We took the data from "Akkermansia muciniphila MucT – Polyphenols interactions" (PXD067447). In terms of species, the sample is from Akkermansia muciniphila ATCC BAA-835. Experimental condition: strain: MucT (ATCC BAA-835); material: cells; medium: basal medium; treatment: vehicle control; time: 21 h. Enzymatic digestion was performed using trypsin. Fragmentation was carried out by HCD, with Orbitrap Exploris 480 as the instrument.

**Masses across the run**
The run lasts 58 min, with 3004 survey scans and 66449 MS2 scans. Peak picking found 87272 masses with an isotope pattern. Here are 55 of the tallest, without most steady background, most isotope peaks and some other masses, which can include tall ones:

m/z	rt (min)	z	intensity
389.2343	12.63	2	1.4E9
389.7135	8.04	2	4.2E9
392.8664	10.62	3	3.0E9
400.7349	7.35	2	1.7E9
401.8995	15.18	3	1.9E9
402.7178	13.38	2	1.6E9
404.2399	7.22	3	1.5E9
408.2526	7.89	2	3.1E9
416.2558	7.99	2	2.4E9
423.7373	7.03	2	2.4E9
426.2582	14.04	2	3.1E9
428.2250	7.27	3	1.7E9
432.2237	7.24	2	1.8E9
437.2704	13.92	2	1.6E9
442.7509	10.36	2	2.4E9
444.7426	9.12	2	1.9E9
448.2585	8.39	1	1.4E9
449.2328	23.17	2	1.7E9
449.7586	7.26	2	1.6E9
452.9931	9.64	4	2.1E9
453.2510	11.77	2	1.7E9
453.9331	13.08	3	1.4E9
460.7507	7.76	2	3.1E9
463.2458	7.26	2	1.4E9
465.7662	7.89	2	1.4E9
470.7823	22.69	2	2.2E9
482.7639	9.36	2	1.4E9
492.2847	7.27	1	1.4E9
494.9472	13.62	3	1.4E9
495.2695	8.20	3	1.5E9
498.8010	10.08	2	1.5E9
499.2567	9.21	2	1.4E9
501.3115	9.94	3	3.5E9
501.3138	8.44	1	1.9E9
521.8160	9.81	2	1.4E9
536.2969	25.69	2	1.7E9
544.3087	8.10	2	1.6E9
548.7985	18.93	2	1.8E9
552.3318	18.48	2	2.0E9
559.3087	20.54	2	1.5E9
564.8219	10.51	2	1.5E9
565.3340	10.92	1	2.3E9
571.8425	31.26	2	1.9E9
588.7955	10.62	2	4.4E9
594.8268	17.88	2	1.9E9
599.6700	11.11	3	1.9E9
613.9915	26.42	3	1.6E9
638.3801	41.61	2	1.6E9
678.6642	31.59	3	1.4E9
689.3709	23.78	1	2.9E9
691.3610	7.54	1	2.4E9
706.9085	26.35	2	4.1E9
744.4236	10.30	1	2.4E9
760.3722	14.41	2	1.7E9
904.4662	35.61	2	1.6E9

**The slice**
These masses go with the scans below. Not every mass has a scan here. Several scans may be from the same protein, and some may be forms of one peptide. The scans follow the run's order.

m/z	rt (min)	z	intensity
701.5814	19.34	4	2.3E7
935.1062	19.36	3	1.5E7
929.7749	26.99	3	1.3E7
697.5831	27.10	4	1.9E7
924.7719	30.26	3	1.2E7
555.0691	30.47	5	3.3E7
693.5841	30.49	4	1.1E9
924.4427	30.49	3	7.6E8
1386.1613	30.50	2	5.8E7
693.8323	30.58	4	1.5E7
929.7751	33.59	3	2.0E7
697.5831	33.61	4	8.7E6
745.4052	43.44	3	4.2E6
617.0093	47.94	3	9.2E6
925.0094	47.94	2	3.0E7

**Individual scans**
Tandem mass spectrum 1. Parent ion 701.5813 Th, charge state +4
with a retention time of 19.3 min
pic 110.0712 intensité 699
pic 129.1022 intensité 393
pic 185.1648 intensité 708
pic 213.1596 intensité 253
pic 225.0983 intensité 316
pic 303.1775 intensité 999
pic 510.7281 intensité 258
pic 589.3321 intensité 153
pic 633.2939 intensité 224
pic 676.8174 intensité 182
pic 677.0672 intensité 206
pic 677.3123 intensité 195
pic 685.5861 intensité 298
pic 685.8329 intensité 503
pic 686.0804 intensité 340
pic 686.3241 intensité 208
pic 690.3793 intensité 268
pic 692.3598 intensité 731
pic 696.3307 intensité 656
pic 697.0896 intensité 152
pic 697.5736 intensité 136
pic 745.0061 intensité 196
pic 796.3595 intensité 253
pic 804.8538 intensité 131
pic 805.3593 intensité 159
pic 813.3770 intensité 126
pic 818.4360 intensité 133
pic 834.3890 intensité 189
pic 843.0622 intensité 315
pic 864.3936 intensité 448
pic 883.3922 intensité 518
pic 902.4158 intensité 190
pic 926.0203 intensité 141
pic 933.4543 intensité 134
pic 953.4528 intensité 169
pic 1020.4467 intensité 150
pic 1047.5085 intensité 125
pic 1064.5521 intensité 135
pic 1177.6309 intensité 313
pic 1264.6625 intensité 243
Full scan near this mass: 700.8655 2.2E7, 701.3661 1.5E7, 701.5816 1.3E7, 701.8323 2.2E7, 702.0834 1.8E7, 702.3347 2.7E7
Peak assignments: 110.0712: imm H, 185.1648: a2, 213.1596: b2, 225.0983: HS internal, 303.1775: y2, 510.7281: y8++, 633.2939: y5, 676.8174: y23++++, 677.0672: y23++++ isotope, 677.3123: y23++++ 2nd isotope, 685.5861: parent-CH4SO++++, 685.8329: parent-CH4SO++++ isotope, 686.0804: parent-CH4SO++++ 2nd isotope, 745.0061: y19+++, 796.3595: y6, 834.3890: b22+++, 864.3936: y22+++, 883.3922: y7, 1020.4467: y8
Assignment: VLDDKFGVEKGM[+15.9949]M[+15.9949]STIHSYTNDQR
Confidence in the match: 0.90
Protein: Glyceraldehyde-3-phosphate dehydrogenase (Amuc_1417, B2UKW7)
Probable second peptide in the scan: QACADLKADAANDQTTLAER (3+), giving 589.3321: y5, 690.3793: y6, 818.4360: y7, 1047.5085: y9

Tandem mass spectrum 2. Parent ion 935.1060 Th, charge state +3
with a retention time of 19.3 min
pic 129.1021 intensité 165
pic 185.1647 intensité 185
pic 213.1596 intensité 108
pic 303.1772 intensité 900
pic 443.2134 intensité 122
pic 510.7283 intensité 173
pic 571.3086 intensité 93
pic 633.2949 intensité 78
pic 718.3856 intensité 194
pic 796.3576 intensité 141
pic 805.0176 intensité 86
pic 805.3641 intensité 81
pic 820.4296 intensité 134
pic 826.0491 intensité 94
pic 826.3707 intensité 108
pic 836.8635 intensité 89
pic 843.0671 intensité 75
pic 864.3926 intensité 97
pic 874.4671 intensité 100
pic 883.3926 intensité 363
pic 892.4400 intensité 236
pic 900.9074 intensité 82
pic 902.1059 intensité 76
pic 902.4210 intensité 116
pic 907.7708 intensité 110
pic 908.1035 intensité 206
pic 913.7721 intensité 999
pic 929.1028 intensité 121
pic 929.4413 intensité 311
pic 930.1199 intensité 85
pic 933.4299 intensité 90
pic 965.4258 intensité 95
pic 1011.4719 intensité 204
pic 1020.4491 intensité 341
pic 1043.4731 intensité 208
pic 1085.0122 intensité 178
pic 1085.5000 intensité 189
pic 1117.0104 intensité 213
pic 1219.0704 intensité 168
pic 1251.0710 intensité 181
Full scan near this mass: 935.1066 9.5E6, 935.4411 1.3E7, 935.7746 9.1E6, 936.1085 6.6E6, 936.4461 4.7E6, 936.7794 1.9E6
The same neutral mass as scan 1, at another charge and at about the same time. Shared peaks include scan 1's b2, y2, y5, y6, y7, y8, y8++ and y22+++.
Peak assignments: 185.1647: a2, 213.1596: b2, 303.1772: y2, 443.2134: b4, 510.7283: y8++, 571.3086: b5, 633.2949: y5, 796.3576: y6, 826.0491: y21+++, 836.8635: y14++, 864.3926: y22+++, 874.4671: b8, 883.3926: y7, 892.4400: b16++, 900.9074: y15++, 913.7721: parent-CH4SO+++, 929.1028: parent-H2O+++, 929.4413: parent-H2O+++ isotope, 933.4299: y16-CH4SO++, 965.4258: y16++, 1011.4719: y18-CH4SO++, 1020.4491: y8, 1043.4731: y18++, 1085.0122: y19-CH4SO++, 1117.0104: y19++, 1251.0710: b22++
Assignment: VLDDKFGVEKGM[+15.9949]M[+15.9949]STIHSYTNDQR
Confidence in the match: 0.99
Protein: Glyceraldehyde-3-phosphate dehydrogenase (Amuc_1417, B2UKW7)

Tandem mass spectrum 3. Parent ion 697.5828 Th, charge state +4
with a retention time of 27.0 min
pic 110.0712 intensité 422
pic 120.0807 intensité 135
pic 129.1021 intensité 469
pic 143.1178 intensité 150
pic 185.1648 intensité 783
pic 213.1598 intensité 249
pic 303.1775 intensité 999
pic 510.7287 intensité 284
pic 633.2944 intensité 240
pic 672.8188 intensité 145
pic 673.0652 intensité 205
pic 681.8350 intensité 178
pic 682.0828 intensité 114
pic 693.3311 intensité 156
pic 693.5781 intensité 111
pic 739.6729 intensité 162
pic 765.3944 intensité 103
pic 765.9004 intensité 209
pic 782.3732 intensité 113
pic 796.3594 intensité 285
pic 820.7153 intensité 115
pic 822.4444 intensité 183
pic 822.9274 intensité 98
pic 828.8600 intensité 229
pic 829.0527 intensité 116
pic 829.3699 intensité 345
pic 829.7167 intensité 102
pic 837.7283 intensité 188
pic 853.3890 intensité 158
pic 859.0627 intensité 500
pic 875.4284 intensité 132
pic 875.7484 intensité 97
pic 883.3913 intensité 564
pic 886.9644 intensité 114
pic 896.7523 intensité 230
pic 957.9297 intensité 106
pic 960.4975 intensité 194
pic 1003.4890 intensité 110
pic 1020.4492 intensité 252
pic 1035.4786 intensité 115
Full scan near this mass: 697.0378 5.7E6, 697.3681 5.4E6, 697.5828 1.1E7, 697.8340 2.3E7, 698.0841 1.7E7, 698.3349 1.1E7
Peak assignments: 110.0712: imm H, 120.0807: imm F, 185.1648: a2, 213.1598: b2, 303.1775: y2, 510.7287: y8++, 633.2944: y5, 672.8188: y23++++, 673.0652: y23++++ isotope, 693.3311: parent-NH3++++, 693.5781: parent-NH3++++ isotope, 739.6729: y19+++, 782.3732: y20+++, 796.3594: y6, 820.7153: y21+++, 828.8600: y14++, 829.0527: b22+++, 859.0627: y22+++, 875.4284: b16-H2O++, 883.3913: y7, 896.7523: y23+++, 1020.4492: y8, 1035.4786: y18++
Assignment: VLDDKFGVEKGMM[+15.9949]STIHSYTNDQR
Confidence in the match: 0.50
Other contenders: VLDDKFGVEKGM[+15.9949]MSTIHSYTNDQR [0.50]
Protein: Glyceraldehyde-3-phosphate dehydrogenase (Amuc_1417, B2UKW7)

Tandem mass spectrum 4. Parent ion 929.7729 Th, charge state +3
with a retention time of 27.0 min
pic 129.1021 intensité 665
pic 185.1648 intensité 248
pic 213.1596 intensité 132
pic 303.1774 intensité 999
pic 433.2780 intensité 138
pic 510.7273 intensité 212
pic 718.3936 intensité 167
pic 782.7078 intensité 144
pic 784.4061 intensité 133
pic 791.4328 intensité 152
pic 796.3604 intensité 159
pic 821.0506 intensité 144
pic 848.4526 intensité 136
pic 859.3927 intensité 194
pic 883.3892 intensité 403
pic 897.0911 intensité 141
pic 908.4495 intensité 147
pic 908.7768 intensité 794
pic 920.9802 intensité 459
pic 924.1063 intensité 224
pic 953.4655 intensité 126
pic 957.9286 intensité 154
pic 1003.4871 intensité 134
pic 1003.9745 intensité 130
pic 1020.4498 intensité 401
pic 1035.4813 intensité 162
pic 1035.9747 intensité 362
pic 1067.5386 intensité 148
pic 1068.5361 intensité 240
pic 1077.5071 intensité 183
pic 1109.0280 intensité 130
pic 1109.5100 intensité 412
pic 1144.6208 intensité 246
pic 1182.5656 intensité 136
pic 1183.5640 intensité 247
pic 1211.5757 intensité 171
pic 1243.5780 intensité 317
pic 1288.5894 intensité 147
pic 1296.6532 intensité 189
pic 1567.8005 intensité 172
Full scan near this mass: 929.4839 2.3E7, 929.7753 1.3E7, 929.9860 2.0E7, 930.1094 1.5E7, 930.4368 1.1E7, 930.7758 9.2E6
Peak assignments: 185.1648: a2, 213.1596: b2, 303.1774: y2, 510.7273: y8++, 796.3604: y6, 883.3892: y7, 924.1063: parent-NH3+++, 1020.4498: y8, 1035.4813: y18++, 1035.9747: y18++ isotope
Assignment: VLDDKFGVEKGMM[+15.9949]STIHSYTNDQR
Confidence in the match: 0.45
Other contenders: VLDDKFGVEKGM[+15.9949]MSTIHSYTNDQR [0.40]
Protein: Glyceraldehyde-3-phosphate dehydrogenase (Amuc_1417, B2UKW7)
Probable second peptide in the scan: YKGTLLDGTVFDDTKGK (2+), giving 433.2780: y4, 791.4328: b7, 848.4526: b8, 1067.5386: y10, 1182.5656: y11

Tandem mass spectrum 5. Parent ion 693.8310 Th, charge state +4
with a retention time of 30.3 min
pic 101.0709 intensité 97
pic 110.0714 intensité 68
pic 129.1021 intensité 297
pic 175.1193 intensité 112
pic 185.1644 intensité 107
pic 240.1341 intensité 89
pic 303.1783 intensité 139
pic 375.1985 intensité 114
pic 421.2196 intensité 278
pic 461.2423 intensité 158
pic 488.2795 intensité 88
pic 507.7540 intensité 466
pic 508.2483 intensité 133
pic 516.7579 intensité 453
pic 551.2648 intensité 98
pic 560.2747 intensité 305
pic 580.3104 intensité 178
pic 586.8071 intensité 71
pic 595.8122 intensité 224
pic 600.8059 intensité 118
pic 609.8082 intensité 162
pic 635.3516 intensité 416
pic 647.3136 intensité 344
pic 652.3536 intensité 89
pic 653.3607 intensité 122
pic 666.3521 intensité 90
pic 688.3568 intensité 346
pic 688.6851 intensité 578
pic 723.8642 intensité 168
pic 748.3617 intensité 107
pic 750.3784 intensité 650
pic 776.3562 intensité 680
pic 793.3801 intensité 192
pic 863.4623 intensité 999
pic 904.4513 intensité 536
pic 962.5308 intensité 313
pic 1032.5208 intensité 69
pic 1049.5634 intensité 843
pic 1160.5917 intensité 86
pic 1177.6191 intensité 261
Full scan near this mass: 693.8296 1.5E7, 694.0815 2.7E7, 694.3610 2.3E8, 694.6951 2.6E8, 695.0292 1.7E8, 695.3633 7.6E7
Peak assignments: no ion series assigned
Assignment: no peptide assigned

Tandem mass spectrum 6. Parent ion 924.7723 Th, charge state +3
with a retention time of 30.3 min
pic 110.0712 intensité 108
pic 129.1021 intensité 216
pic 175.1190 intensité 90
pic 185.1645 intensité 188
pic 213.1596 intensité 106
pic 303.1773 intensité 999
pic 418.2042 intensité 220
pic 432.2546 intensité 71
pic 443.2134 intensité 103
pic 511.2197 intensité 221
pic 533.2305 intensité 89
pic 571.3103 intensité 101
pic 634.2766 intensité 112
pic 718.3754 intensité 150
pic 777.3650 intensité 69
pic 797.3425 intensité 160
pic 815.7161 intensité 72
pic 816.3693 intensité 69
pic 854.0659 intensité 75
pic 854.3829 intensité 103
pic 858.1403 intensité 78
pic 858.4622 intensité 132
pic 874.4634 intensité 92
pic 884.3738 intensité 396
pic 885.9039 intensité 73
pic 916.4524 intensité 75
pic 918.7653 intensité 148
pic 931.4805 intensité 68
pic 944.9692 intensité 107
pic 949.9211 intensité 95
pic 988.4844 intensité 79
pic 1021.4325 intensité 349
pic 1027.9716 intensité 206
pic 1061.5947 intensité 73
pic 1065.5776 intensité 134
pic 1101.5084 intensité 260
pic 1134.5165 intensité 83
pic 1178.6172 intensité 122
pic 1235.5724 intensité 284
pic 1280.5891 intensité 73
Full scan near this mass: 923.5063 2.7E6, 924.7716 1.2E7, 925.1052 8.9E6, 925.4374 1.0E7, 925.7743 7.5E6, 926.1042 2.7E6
Against scan 2, the neutral mass is about 31.00 Da lighter. Shared peaks include scan 2's b2, b4, b5, b8 and y2. Moved by the same mass, divided by the ion's charge: scan 2's y16++ to 949.9211, y18++ to 1027.9716, y19++ to 1101.5084.
Peak assignments: 110.0712: imm H, 175.1190: y1, 185.1645: a2, 213.1596: b2, 303.1773: y2, 418.2042: y3, 443.2134: b4, 511.2197: y8++, 533.2305: y4, 571.3103: b5, 634.2766: y5, 718.3754: b6, 797.3425: y6, 874.4634: b8, 884.3738: y7, 918.7653: parent-H2O+++, 944.9692: b17++, 949.9211: y16++, 988.4844: b18++, 1021.4325: y8, 1027.9716: y18++, 1101.5084: y19++, 1134.5165: y9, 1235.5724: y10
Assignment: VLDDKFGVEKGMMSTIHSYTN[+0.9840]DQR
Confidence in the match: 0.99
Protein: Glyceraldehyde-3-phosphate dehydrogenase (Amuc_1417, B2UKW7)

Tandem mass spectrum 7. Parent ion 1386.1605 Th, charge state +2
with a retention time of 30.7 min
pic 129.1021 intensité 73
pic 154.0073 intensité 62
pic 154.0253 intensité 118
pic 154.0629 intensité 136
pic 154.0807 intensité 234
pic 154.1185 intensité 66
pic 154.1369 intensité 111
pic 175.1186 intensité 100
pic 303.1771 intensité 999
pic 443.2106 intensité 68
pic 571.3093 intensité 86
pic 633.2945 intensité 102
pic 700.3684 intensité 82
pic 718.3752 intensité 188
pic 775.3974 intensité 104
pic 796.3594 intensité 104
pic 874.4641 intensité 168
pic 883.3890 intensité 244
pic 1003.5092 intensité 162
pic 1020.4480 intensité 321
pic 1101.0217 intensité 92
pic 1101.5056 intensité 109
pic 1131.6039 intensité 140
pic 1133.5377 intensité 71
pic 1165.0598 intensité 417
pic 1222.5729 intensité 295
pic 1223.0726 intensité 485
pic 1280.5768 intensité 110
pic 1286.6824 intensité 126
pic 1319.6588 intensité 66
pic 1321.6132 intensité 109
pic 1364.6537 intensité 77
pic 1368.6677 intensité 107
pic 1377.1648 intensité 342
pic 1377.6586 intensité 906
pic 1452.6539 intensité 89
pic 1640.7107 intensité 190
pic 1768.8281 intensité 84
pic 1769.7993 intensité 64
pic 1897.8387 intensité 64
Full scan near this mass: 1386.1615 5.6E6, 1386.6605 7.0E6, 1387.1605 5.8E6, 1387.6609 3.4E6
Compared with scan 6, this peptide measures about 0.99 Da lighter. Shared peaks include that scan's b4, b5, b6, b8, y1 and y2. Shifted by that mass: that scan's y5 to 633.2945, y6 to 796.3594, y7 to 883.3890, y8 to 1020.4480, y9 to 1133.5377.
Peak assignments: 175.1186: y1, 303.1771: y2, 443.2106: b4, 571.3093: b5, 633.2945: y5, 700.3684: b6-H2O, 718.3752: b6, 775.3974: b7, 796.3594: y6, 874.4641: b8, 883.3890: y7, 1003.5092: b9, 1020.4480: y8, 1101.0217: y19++, 1131.6039: b10, 1133.5377: y9, 1165.0598: y20++, 1222.5729: y21++, 1223.0726: y21++ isotope, 1319.6588: b12, 1321.6132: y11, 1377.1648: parent-H2O++, 1377.6586: parent-NH3++, 1452.6539: y12, 1640.7107: y14, 1768.8281: y15, 1897.8387: y16
Assignment: VLDDKFGVEKGMMSTIHSYTNDQR
Confidence in the match: 0.99
Protein: Glyceraldehyde-3-phosphate dehydrogenase (Amuc_1417, B2UKW7)

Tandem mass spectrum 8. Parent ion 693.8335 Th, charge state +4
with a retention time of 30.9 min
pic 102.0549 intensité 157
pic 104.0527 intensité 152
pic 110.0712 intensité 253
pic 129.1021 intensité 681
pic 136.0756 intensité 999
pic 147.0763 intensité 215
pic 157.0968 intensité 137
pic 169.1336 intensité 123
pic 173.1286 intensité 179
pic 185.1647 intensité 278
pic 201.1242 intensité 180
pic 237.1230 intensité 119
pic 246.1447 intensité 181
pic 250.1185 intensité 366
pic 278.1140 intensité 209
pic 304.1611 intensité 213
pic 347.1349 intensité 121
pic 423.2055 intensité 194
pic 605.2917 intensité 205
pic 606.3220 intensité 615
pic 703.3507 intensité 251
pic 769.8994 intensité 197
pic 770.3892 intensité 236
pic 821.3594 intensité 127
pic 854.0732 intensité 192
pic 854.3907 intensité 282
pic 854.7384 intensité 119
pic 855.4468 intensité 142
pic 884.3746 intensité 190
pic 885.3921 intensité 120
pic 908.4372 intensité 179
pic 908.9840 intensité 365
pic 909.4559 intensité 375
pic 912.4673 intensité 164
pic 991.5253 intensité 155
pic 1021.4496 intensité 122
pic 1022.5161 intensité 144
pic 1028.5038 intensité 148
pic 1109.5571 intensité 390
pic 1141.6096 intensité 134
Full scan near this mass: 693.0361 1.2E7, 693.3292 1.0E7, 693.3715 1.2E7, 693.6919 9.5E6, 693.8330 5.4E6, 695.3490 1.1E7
Peak assignments: 102.0549: imm E, 104.0527: imm M, 110.0712: imm H, 136.0756: imm Y, 185.1647: a2, 304.1611: y2, 821.3594: y14++, 884.3746: y7, 885.3921: y15++, 1021.4496: y8
Assignment: VLDDKFGVEKGMMSTIHSYTNDQ[+0.9840]R
Confidence in the match: 0.55
Other contenders: anything else [0.45]
Protein: Glyceraldehyde-3-phosphate dehydrogenase (Amuc_1417, B2UKW7), if the peptide is right

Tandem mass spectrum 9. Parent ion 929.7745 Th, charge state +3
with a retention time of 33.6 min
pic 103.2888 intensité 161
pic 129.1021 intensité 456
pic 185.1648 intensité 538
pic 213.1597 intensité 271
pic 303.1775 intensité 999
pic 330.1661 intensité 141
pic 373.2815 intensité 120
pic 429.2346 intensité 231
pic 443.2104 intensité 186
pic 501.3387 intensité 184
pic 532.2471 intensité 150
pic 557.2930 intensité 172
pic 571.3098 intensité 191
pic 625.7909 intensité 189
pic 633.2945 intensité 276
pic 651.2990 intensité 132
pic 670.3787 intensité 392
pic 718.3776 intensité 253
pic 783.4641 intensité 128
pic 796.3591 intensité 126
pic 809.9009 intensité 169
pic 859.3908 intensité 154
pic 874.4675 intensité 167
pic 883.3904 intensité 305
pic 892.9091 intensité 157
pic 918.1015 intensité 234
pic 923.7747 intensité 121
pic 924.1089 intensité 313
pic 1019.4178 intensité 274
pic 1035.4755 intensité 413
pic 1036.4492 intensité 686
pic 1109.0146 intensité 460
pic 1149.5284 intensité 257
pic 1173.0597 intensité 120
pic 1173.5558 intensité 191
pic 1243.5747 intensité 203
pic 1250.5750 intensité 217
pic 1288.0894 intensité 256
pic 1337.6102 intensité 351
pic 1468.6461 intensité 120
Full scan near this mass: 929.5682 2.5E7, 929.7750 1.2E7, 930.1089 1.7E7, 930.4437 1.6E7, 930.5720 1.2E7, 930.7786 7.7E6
Against scan 1, the neutral mass is about 15.99 Da lighter. Recurring here: scan 1's b2, y2, y5, y6 and y7.
Peak assignments: 185.1648: a2, 213.1597: b2, 303.1775: y2, 443.2104: b4, 532.2471: y4, 571.3098: b5, 625.7909: y10++, 633.2945: y5, 718.3776: b6, 796.3591: y6, 874.4675: b8, 883.3904: y7, 892.9091: y15++, 923.7747: parent-H2O+++, 924.1089: parent-NH3+++, 1019.4178: y8-NH3, 1035.4755: y18++, 1036.4492: y8, 1109.0146: y19++, 1149.5284: y9, 1173.0597: y20++, 1173.5558: y20++ isotope, 1250.5750: y10, 1288.0894: y22++, 1337.6102: y11, 1468.6461: y12
Assignment: VLDDKFGVEKGMMSTIH[+15.9949]SYTNDQR
Confidence in the match: 0.99
Protein: Glyceraldehyde-3-phosphate dehydrogenase (Amuc_1417, B2UKW7)

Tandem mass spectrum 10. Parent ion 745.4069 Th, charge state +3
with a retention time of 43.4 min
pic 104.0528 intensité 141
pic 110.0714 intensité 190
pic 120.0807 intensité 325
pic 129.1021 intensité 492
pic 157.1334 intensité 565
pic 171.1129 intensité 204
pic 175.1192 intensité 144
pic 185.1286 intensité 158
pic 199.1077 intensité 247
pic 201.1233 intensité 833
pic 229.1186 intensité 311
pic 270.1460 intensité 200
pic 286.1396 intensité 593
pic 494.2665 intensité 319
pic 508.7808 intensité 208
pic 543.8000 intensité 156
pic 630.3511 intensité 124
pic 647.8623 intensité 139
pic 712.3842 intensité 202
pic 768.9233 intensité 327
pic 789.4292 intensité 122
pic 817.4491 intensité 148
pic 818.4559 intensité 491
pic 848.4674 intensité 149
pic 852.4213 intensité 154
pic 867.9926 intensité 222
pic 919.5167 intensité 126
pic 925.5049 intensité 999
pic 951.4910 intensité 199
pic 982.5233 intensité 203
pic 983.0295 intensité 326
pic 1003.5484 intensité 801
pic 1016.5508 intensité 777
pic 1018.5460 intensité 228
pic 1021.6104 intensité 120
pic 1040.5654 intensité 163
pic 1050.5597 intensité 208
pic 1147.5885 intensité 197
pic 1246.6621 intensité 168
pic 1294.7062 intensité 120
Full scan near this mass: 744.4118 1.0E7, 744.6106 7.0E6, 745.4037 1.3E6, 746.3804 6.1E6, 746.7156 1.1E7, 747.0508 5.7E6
Peak assignments: 120.0807: imm F, 129.1021: y1-H2O, 171.1129: LG internal, 201.1233: a2, 229.1186: b2, 286.1396: b3, 647.8623: y12++, 712.3842: y13++, 768.9233: y14++, 818.4559: y15++, 867.9926: y16++, 925.5049: y17++, 1003.5484: y19++, 1294.7062: y12
Assignment: DLGVDVVLESTGLFTKRDAAK
Confidence in the match: 0.90
Protein: Glyceraldehyde-3-phosphate dehydrogenase (Amuc_1417, B2UKW7)
Probable second peptide in the scan: TPAPVAALHEVMPAAFNELVR (3+), giving 175.1192: y1, 199.1077: b2, 270.1460: b3, 848.4674: y7, 1016.5508: y9, 1147.5885: y10, 1246.6621: y11

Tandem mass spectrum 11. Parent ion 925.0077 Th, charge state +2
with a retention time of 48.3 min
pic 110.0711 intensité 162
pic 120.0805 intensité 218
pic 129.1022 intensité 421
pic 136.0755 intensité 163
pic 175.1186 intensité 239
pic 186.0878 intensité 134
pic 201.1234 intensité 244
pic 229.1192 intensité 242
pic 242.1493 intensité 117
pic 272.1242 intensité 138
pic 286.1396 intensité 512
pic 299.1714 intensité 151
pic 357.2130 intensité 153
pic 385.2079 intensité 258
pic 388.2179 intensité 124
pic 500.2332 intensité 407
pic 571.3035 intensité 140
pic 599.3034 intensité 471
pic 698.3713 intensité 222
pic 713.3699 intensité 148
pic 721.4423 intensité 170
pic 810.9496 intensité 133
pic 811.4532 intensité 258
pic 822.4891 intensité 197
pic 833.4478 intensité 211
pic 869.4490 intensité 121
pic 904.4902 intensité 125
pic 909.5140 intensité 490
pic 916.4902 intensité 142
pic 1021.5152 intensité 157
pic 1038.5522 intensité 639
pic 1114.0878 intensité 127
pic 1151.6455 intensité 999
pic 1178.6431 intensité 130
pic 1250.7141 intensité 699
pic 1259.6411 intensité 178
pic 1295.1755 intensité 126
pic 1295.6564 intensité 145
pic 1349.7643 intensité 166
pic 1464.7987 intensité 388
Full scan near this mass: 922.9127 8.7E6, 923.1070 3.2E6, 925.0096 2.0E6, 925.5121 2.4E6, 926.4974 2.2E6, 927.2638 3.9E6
Compared with scan 10, the neutral mass is about 385.20 Da lighter. Shared peaks include scan 10's b2 and b3. Shifted by that mass, divided by the ion's charge: that scan's y12 to 909.5140 (y8 here), y19++ to 810.9496 (y15++ here).
Peak assignments: 120.0805: imm F, 175.1186: y1, 201.1234: a2, 229.1192: b2, 272.1242: GVD internal, 286.1396: b3, 357.2130: a4, 385.2079: b4, 500.2332: b5, 599.3034: b6, 698.3713: b7, 721.4423: y6, 810.9496: y15++, 811.4532: b8, 822.4891: y7, 909.5140: y8, 916.4902: parent-NH3++, 1021.5152: y9-NH3, 1038.5522: y9, 1151.6455: y10, 1250.7141: y11, 1349.7643: y12, 1464.7987: y13
Assignment: DLGVDVVLESTGLFTKR
Confidence in the match: 0.99
Protein: Glyceraldehyde-3-phosphate dehydrogenase (Amuc_1417, B2UKW7)

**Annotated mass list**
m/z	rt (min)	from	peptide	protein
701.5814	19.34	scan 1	VLDDKFGVEKGM[+15.9949]M[+15.9949]STIHSYTNDQR	Glyceraldehyde-3-phosphate dehydrogenase (B2UKW7)
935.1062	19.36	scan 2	VLDDKFGVEKGM[+15.9949]M[+15.9949]STIHSYTNDQR	Glyceraldehyde-3-phosphate dehydrogenase (B2UKW7)
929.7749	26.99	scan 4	VLDDKFGVEKGMM[+15.9949]STIHSYTNDQR (site uncertain)	Glyceraldehyde-3-phosphate dehydrogenase (B2UKW7)
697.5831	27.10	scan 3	VLDDKFGVEKGMM[+15.9949]STIHSYTNDQR (site uncertain)	Glyceraldehyde-3-phosphate dehydrogenase (B2UKW7)
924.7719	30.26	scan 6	VLDDKFGVEKGMMSTIHSYTN[+0.9840]DQR	Glyceraldehyde-3-phosphate dehydrogenase (B2UKW7)
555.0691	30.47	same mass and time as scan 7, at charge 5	VLDDKFGVEKGMMSTIHSYTNDQR	Glyceraldehyde-3-phosphate dehydrogenase (B2UKW7)
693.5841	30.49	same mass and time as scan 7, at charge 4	VLDDKFGVEKGMMSTIHSYTNDQR	Glyceraldehyde-3-phosphate dehydrogenase (B2UKW7)
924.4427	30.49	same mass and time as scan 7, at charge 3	VLDDKFGVEKGMMSTIHSYTNDQR	Glyceraldehyde-3-phosphate dehydrogenase (B2UKW7)
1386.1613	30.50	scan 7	VLDDKFGVEKGMMSTIHSYTNDQR	Glyceraldehyde-3-phosphate dehydrogenase (B2UKW7)
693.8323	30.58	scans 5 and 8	VLDDKFGVEKGMMSTIHSYTNDQ[+0.9840]R (uncertain)	Glyceraldehyde-3-phosphate dehydrogenase (B2UKW7), if the peptide is right
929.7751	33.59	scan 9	VLDDKFGVEKGMMSTIH[+15.9949]SYTNDQR	Glyceraldehyde-3-phosphate dehydrogenase (B2UKW7)
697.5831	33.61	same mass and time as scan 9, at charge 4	VLDDKFGVEKGMMSTIH[+15.9949]SYTNDQR	Glyceraldehyde-3-phosphate dehydrogenase (B2UKW7)
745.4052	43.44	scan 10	DLGVDVVLESTGLFTKRDAAK	Glyceraldehyde-3-phosphate dehydrogenase (B2UKW7)
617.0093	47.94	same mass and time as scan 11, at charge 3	DLGVDVVLESTGLFTKR	Glyceraldehyde-3-phosphate dehydrogenase (B2UKW7)
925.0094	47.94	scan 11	DLGVDVVLESTGLFTKR	Glyceraldehyde-3-phosphate dehydrogenase (B2UKW7)

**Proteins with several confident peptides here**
- Scans 1, 2, 3, 4, 6, 7, 9, 10 and 11: 3 peptides of Glyceraldehyde-3-phosphate dehydrogenase (Amuc_1417, B2UKW7). These scans cover residues 86-106 and 162-185 of its 341 residues. Scan 8 may belong here too.